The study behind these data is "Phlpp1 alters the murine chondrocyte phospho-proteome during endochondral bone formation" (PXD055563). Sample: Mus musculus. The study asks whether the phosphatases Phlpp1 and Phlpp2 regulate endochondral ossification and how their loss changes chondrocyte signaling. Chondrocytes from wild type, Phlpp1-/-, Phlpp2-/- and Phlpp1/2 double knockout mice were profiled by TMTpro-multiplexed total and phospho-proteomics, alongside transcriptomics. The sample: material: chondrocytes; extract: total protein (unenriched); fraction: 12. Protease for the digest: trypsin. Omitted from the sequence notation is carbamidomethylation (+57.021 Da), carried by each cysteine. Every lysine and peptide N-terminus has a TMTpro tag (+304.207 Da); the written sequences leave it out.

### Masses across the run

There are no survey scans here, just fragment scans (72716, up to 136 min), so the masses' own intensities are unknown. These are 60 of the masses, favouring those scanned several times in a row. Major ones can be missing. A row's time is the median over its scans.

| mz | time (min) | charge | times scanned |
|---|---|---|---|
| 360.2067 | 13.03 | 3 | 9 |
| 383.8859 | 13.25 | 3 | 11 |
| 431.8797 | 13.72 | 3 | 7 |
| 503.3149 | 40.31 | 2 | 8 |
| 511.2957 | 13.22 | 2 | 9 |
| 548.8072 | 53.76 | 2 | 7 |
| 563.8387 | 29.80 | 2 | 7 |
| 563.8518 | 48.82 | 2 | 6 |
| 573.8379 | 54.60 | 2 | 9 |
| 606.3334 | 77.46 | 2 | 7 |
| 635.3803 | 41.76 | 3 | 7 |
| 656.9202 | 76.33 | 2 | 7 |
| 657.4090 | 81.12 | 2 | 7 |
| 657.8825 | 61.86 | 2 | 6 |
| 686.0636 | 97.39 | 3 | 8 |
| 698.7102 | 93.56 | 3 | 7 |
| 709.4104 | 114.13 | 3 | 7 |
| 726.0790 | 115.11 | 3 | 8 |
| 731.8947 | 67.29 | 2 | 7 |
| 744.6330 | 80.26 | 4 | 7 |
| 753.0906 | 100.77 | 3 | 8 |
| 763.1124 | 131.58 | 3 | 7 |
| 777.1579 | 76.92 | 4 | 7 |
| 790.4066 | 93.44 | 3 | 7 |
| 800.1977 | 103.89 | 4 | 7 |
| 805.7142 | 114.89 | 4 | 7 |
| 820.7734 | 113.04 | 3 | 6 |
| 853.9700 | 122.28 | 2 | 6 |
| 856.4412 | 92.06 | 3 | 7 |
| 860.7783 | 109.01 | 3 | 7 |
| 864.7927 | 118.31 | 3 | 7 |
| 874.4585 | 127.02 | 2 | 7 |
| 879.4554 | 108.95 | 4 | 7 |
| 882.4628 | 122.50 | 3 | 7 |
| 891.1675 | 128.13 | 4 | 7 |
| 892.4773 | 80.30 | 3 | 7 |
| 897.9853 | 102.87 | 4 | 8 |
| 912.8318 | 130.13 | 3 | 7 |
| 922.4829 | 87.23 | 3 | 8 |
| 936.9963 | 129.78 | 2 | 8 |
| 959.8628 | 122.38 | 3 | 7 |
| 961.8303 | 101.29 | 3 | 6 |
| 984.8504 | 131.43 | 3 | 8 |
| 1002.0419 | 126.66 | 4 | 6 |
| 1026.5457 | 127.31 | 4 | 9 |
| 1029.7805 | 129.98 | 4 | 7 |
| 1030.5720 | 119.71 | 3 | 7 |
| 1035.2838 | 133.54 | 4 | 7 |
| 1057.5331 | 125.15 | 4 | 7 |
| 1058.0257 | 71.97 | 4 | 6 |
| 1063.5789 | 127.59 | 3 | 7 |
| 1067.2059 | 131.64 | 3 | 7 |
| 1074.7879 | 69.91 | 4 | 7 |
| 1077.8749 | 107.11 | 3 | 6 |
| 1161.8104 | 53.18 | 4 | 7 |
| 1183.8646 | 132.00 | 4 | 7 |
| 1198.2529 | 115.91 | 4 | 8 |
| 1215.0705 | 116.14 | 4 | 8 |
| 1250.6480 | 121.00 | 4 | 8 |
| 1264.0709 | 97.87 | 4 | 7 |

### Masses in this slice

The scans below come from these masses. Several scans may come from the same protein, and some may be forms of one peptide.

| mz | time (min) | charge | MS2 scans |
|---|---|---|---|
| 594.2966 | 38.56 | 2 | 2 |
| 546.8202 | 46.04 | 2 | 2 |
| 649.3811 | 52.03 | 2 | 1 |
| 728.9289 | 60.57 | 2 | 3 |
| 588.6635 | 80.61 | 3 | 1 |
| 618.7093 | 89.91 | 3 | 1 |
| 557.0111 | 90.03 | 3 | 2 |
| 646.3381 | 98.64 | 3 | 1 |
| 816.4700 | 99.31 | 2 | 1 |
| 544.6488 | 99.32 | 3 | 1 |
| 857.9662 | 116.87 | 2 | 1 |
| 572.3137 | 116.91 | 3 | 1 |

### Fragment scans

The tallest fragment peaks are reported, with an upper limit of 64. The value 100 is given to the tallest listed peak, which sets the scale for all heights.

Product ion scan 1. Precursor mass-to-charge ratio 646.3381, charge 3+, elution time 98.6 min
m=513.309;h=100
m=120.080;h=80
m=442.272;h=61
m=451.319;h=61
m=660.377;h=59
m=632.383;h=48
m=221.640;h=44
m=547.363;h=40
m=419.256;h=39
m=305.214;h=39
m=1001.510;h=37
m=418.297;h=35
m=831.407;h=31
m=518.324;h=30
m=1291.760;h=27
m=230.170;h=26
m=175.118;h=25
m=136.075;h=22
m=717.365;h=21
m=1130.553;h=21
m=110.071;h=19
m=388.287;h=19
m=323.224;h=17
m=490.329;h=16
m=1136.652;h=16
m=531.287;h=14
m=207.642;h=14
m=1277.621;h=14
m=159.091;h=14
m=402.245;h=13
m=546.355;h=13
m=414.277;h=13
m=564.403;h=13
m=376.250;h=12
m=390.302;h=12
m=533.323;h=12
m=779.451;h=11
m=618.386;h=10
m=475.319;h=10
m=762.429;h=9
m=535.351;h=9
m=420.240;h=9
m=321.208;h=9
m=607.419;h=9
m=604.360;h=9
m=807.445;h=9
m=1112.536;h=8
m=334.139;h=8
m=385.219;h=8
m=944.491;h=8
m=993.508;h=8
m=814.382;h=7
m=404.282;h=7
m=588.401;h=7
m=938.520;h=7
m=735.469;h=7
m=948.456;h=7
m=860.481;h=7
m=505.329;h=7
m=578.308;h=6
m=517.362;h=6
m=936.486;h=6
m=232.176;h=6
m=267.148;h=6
Candidates, best first:
1. HAFFEGLNWENIR: firm, 99%
Fragment matches:
110.071	immonium H
120.080	immonium F
159.091	immonium W
175.118	y1
221.640	b1^2
305.214	tag ion
334.139	internal FEG
385.219	y3-17
402.245	y3
414.277	a1
442.272	b1
513.309	b2
531.287	y4
632.383	a3
660.377	b3
717.365	y5
779.451	a4
807.445	b4
814.382	y6-17
831.407	y6
936.486	b5
944.491	y7
993.508	b6
1001.510	y8
1112.536	y9-18
1130.553	y9
1277.621	y10

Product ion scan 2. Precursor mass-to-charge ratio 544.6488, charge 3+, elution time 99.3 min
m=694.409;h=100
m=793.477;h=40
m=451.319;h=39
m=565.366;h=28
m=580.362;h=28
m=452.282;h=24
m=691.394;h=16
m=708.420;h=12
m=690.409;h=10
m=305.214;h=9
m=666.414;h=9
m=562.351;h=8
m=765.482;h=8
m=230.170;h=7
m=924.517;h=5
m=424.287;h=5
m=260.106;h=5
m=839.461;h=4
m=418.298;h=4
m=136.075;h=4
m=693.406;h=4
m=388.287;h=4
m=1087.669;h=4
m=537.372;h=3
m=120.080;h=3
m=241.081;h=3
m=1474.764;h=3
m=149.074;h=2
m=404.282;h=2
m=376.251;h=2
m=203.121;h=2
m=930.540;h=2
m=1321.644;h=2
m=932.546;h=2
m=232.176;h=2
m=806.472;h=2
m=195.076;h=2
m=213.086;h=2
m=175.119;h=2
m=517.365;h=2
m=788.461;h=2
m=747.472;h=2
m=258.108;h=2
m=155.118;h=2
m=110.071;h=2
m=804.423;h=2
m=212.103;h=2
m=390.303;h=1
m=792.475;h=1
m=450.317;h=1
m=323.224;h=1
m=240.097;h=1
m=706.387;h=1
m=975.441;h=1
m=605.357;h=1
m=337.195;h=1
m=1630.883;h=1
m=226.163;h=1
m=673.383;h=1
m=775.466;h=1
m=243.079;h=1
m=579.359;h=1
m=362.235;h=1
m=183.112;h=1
Candidates, best first:
1. FLEVMQEK: firm, 99%
Fragment matches:
120.080	immonium F
226.163	y1^2
240.097	internal QE-18
258.108	internal QE
260.106	internal MQ
305.214	tag ion
424.287	a1
451.319	y1
452.282	b1
537.372	a2
562.351	y2-18
565.366	b2
580.362	y2
666.414	a3
690.409	y3-18
691.394	y3-17
694.409	b3
708.420	y3
765.482	a4
775.466	b4-18
793.477	b4
839.461	y4
924.517	b5

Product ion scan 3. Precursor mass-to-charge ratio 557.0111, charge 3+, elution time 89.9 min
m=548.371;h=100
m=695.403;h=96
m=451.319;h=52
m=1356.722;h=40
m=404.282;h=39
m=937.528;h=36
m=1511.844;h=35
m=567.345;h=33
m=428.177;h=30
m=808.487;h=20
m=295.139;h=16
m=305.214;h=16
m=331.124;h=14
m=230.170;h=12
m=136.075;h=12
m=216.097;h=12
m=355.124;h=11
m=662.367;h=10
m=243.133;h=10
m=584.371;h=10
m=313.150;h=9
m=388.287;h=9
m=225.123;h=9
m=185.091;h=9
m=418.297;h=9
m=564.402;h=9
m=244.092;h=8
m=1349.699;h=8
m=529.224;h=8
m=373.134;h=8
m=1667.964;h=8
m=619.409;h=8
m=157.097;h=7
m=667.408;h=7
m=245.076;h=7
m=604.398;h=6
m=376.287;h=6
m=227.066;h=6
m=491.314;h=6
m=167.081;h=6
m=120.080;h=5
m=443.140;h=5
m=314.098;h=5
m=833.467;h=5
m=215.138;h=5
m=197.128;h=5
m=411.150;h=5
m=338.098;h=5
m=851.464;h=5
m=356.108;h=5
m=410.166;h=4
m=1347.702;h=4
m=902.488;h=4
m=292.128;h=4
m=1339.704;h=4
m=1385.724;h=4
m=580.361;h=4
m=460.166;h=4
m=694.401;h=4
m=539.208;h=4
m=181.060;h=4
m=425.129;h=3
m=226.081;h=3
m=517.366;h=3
Candidates, best first:
1. VYQIELAPK: firm, 99%
Fragment matches:
136.075	immonium Y
215.138	internal IE-28
225.123	internal IE-18
243.133	internal IE
292.128	internal YQ
305.214	tag ion
376.287	a1
404.282	b1
451.319	y1
548.371	y2
567.345	b2
619.409	y3
667.408	a3
695.403	b3
808.487	b4
937.528	b5

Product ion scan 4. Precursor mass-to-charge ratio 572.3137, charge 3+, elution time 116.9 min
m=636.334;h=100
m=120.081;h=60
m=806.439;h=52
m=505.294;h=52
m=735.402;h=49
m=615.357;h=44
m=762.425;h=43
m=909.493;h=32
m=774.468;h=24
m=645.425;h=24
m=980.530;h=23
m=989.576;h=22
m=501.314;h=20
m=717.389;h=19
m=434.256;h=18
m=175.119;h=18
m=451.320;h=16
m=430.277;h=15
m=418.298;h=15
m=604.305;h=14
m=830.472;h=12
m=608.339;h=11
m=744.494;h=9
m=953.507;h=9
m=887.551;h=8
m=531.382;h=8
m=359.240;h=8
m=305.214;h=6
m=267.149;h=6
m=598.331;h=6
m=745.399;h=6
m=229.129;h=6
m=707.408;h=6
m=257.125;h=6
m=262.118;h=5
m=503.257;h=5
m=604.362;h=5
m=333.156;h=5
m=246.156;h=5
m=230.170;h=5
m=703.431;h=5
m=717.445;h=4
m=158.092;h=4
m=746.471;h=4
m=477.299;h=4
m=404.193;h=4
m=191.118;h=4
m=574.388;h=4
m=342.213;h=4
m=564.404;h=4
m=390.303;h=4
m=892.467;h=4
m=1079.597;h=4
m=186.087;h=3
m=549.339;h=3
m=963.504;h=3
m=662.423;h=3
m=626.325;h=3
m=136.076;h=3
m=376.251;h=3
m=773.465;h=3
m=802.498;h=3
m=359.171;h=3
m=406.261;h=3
Candidates, best first:
1. EAMVAFFNAAIAR: firm, 99%
Fragment matches:
120.081	immonium F
158.092	y1-17
175.119	y1
186.087	internal NA
229.129	y2-17
246.156	y2
257.125	internal NAA
262.118	internal FN
305.214	tag ion
333.156	internal FNA
342.213	y3-17
359.240	y3
404.193	internal FNAA
406.261	a1
430.277	y4
434.256	b1
477.299	a2
501.314	y5
505.294	b2
598.331	y6-17
608.339	a3
615.357	y6
636.334	b3
707.408	a4
717.389	b4-18
735.402	b4
745.399	y7-17
762.425	y7
806.439	b5
892.467	y8-17
909.493	y8
953.507	b6
963.504	y9-17
980.530	y9
1079.597	y10

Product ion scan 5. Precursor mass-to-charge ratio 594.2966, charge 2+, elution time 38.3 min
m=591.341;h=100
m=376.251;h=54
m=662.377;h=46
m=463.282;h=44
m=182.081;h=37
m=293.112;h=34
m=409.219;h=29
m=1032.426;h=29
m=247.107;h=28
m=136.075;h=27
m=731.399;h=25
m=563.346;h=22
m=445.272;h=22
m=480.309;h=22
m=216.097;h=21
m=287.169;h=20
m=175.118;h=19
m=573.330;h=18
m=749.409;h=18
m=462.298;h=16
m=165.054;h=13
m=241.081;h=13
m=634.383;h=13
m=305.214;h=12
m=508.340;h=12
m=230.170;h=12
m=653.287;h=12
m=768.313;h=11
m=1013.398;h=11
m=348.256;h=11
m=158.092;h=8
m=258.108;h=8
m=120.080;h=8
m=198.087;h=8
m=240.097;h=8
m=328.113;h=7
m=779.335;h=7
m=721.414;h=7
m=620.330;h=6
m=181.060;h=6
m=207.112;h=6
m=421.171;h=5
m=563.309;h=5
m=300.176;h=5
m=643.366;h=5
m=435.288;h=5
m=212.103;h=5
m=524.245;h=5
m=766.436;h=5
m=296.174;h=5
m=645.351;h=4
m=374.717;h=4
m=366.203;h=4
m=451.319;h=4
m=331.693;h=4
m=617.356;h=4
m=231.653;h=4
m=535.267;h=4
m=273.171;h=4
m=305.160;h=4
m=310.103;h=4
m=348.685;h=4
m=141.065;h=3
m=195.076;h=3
Candidates, best first:
1. ASQASQEY: firm, 99%
Fragment matches:
136.075	immonium Y
182.081	y1
198.087	internal SQ-18
216.097	internal SQ
240.097	internal QE-18
258.108	internal QE
293.112	y2-18
305.214	tag ion
348.256	a1
376.251	b1
421.171	y3-18
435.288	a2
445.272	b2-18
463.282	b2
563.346	a3
573.330	b3-18
591.341	b3
634.383	a4
645.351	b4-17
662.377	b4
721.414	a5
731.399	b5-18
749.409	b5
Likely also present: DDEDSFR, 2+, precursor 594.28. Ions: y1 175.118, y3 409.219, y4 524.245, b2 535.267, y5 653.287, y6 768.313, b4 779.335

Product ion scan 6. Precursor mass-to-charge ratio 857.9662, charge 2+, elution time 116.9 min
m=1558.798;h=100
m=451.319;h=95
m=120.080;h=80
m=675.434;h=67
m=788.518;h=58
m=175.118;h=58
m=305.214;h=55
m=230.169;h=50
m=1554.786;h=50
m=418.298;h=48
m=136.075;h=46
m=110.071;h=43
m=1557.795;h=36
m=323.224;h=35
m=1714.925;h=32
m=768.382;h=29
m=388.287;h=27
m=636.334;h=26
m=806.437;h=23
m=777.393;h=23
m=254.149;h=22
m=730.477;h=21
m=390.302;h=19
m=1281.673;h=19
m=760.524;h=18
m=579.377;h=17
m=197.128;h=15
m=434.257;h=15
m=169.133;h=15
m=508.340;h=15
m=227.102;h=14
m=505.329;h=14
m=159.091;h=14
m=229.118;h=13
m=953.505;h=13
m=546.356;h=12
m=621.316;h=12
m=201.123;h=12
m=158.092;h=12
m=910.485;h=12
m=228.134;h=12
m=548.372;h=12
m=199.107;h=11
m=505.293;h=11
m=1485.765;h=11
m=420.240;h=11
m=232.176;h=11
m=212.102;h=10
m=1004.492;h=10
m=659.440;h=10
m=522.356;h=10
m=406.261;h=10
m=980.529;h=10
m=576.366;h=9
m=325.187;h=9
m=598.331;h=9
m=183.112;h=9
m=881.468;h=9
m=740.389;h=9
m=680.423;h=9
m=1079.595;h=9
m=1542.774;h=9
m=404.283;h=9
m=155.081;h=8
The same neutral mass as scan 4, at another charge and at about the same time. Recurring here: that scan's b1, b2, b3, b5, b6, y1, y9 and y10.
Candidates, best first:
1. EAMVAFFNAAIAR: firm, 99%
Fragment matches:
120.080	immonium F
158.092	y1-17
175.118	y1
305.214	tag ion
406.261	a1
434.257	b1
505.293	b2
598.331	y6-17
636.334	b3
806.437	b5
953.505	b6
980.529	y9
1079.595	y10
1281.673	y12
1714.925	precursor

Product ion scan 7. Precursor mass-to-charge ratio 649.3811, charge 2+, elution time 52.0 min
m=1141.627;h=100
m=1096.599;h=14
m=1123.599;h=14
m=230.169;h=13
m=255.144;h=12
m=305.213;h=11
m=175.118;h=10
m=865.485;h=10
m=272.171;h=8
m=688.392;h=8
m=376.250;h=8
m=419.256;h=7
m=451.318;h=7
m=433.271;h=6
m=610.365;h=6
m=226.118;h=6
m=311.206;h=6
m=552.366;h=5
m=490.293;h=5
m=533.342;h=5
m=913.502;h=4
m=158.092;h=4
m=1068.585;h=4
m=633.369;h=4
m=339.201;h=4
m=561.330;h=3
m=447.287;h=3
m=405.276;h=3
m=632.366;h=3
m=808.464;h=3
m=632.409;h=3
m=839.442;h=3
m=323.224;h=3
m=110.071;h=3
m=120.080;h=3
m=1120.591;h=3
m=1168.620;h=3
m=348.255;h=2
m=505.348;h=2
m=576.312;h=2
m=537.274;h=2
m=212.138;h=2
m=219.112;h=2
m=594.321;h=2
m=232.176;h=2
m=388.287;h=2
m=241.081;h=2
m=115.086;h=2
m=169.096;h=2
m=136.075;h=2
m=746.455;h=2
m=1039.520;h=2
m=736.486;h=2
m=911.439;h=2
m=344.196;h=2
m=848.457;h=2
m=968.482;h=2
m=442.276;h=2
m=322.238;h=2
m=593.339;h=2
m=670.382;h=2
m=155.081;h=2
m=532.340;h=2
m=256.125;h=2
Candidates, best first:
1. QGPTPAGLPR: firm, 99%
Fragment matches:
158.092	y1-17
175.118	y1
226.118	internal PAG
255.144	y2-17
272.171	y2
305.213	tag ion
339.201	internal PAGL
405.276	a1
433.271	b1
442.276	y4
490.293	b2
593.339	y6-17
610.365	y6
670.382	b4-18
688.392	b4
808.464	y8
848.457	y9-17
865.485	y9
913.502	b7

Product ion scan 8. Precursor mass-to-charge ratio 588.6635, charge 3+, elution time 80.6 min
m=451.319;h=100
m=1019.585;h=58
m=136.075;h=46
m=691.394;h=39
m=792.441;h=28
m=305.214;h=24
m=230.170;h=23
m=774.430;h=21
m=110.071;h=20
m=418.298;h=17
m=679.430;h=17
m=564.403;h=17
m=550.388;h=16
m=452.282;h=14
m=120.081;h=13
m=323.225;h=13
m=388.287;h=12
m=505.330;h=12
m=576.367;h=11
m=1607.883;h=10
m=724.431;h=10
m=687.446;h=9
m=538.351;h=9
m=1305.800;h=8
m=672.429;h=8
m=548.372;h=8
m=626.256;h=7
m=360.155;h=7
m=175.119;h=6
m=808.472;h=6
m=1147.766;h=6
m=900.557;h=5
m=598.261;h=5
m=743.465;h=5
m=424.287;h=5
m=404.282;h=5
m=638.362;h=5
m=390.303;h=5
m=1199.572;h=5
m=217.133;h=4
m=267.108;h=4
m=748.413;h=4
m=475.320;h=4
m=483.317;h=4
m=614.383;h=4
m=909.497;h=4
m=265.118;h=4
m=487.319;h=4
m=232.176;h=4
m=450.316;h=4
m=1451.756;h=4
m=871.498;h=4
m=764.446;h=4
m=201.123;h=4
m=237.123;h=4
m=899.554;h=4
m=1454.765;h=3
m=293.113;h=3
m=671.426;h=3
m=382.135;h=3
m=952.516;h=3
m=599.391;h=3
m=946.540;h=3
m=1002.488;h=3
Candidates, best first:
1. LSADTYEDLK via the M+1 peak: firm, 99%
Fragment matches:
136.075	immonium Y
237.123	internal TY-28
265.118	internal TY
293.113	internal YE
305.214	tag ion
390.303	a1
418.298	b1
451.319	y1
487.319	b2-18
505.330	b2
548.372	a3
564.403	y2
576.367	b3
679.430	y3
691.394	b4
764.446	a5
774.430	b5-18
792.441	b5
808.472	y4
1199.572	b8

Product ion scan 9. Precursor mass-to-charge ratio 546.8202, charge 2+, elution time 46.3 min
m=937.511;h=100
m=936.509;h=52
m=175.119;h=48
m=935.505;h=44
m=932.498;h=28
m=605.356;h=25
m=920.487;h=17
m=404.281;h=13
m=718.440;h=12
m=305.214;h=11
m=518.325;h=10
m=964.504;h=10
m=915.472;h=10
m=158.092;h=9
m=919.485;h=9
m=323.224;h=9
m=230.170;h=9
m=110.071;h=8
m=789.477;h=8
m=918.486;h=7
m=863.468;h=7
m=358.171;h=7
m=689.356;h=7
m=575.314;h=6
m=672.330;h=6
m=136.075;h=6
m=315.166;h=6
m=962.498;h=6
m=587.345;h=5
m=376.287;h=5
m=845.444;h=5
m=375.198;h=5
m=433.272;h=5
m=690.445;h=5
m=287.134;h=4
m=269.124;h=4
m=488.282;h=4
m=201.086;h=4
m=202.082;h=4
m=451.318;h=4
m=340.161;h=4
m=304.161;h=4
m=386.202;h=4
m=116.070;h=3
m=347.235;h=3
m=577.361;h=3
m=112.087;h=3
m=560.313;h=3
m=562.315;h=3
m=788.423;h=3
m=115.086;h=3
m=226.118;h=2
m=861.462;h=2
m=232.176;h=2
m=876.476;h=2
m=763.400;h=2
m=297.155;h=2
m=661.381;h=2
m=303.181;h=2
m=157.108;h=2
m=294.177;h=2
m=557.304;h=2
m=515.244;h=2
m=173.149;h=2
Candidates, best first:
1. VNSLAER: firm, 99%
Fragment matches:
112.087	immonium R-17
157.108	y1-18
158.092	y1-17
175.119	y1
287.134	y2-17
297.155	internal NSL-18
304.161	y2
305.214	tag ion
315.166	internal NSL
358.171	y3-17
375.198	y3
376.287	a1
386.202	internal NSLA
404.281	b1
488.282	y4
518.325	b2
557.304	y5-18
575.314	y5
577.361	a3
587.345	b3-18
605.356	b3
672.330	y6-17
689.356	y6
690.445	a4
718.440	b4
789.477	b5

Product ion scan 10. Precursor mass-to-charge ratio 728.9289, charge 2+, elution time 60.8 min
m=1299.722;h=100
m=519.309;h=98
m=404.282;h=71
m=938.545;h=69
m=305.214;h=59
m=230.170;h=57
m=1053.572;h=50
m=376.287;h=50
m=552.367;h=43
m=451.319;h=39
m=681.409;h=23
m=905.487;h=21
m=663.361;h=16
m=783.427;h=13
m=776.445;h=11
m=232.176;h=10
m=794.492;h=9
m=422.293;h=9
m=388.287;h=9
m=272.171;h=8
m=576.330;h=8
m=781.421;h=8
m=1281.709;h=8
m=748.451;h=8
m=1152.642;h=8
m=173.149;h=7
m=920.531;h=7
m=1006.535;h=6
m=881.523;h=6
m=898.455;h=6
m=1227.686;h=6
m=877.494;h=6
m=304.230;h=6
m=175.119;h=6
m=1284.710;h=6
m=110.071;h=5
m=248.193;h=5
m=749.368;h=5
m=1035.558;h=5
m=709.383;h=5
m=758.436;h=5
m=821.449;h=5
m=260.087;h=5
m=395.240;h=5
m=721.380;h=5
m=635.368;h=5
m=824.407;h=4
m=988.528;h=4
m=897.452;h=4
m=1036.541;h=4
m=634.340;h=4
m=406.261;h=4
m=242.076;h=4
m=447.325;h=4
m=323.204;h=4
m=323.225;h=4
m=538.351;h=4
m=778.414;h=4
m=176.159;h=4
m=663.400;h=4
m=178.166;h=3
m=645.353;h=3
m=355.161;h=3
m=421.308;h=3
Candidates, best first:
1. VDDALTSK: speculative, 25%
2. something unlisted: fair, 75%
Fragment matches:
305.214	tag ion
376.287	a1
404.282	b1
451.319	y1
519.309	b2
538.351	y2
634.340	b3
920.531	y6-18
938.545	y6
988.528	b7-18
1006.535	b7
1035.558	y7-18
1036.541	y7-17
1053.572	y7

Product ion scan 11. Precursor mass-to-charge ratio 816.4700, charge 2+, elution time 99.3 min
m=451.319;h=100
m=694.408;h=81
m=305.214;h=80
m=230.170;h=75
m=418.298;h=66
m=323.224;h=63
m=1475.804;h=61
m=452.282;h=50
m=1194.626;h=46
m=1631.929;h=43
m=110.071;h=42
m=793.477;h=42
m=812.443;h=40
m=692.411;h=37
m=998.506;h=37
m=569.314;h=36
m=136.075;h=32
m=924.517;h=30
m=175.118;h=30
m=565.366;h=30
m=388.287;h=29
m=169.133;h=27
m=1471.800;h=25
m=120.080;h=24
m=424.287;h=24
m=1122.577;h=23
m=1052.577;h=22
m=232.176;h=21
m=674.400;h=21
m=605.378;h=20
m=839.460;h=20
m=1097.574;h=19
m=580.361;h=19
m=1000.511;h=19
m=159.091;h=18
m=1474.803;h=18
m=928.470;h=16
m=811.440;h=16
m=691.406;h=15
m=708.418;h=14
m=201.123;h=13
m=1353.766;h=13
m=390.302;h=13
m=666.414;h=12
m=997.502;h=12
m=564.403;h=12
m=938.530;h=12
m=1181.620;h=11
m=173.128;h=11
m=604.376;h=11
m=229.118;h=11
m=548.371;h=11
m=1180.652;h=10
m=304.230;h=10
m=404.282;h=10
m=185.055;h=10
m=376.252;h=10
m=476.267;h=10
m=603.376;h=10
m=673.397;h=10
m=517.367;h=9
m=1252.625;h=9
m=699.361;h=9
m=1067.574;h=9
The same neutral mass as scan 2, in a different charge state and at about the same time. The peaks in common include scan 2's b2, b3, b4, b5, y1, y2, y3 and y4.
Candidates, best first:
1. FLEVMQEK: firm, 99%
Fragment matches:
120.080	immonium F
305.214	tag ion
424.287	a1
451.319	y1
452.282	b1
565.366	b2
580.361	y2
666.414	a3
694.408	b3
708.418	y3
793.477	b4
839.460	y4
924.517	b5
938.530	y5
1052.577	b6
1067.574	y6
1180.652	y7
1181.620	b7
1631.929	precursor
Likely also present: LWSLDSDEPVADIEGHTVR, 3+, precursor 815.09. Ions: y1 175.118, y5 569.314, b2 604.376, b3 691.406, y7 811.440, y9 997.502

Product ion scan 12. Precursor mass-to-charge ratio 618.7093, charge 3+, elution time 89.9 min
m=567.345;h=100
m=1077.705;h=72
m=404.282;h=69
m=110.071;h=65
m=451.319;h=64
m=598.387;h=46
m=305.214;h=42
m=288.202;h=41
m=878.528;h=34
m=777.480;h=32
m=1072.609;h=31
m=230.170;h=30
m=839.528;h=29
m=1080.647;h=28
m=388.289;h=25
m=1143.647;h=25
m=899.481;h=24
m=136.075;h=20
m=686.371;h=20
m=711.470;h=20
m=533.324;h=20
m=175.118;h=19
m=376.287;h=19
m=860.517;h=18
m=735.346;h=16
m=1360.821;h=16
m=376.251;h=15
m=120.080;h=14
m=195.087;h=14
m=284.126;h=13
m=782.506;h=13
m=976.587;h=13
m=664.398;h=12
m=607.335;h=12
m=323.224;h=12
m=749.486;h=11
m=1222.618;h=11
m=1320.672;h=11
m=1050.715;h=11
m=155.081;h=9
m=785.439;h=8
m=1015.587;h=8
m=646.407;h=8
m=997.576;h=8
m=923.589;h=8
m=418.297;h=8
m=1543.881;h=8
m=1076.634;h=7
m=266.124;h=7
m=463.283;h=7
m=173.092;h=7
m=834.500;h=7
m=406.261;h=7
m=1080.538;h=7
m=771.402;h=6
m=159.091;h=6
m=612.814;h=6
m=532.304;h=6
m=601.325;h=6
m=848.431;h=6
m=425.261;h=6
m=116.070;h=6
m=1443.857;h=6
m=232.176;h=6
Candidates, best first:
1. VYPLTHGALFK: firm, 99%
Fragment matches:
110.071	immonium H
120.080	immonium F
136.075	immonium Y
195.087	internal HG
266.124	internal HGA
305.214	tag ion
376.287	a1
404.282	b1
451.319	y1
567.345	b2
598.387	y2
664.398	b3
711.470	y3
749.486	a4
777.480	b4
782.506	y4
839.528	y5
860.517	b5-18
878.528	b5
976.587	y6
997.576	b6-18
1015.587	b6
1072.609	b7
1143.647	b8
Likely also present: VELKPGETLNVNFHLR, 4+, precursor 619.36. Ions: y1 175.118, y2 288.202, y3 425.261, b2 533.324, b3 646.407, y5 686.371, y6 785.439, y7 899.481

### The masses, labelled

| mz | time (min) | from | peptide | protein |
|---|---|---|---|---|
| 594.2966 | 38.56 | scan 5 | ASQASQEY | H2ax |
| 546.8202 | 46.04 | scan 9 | VNSLAER | Wasf2 |
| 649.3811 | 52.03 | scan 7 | QGPTPAGLPR | Cdc42bpb |
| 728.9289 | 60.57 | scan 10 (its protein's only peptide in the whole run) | VDDALTSK (only a guess) | Adad1, if the peptide is right (rests on one peptide) |
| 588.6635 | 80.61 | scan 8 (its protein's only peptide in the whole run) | LSADTYEDLK via the M+1 peak | Cmip (rests on one peptide) |
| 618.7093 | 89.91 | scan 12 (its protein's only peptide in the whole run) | VYPLTHGALFK | Cmtm7 (rests on one peptide) |
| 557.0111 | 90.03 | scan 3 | VYQIELAPK | Cdc42bpb |
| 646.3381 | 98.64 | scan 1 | HAFFEGLNWENIR | Cdc42bpb |
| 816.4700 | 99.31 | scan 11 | FLEVMQEK | Golga2 |
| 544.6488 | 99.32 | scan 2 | FLEVMQEK | Golga2 |
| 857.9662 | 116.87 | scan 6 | EAMVAFFNAAIAR | Golga2 |
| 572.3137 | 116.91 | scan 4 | EAMVAFFNAAIAR | Golga2 |

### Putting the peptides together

- Scans 1, 3 and 7: 3 peptides of Serine/threonine-protein kinase MRCK beta (Cdc42bpb, Q7TT50). These scans cover residues 339-351, 1282-1290 and 1622-1631 of its 1713 residues.
- Scans 2, 4, 6 and 11: 2 peptides of Golgin subfamily A member 2 (Golga2, Q921M4). These scans cover residues 731-743 and 809-816 of its 999 residues.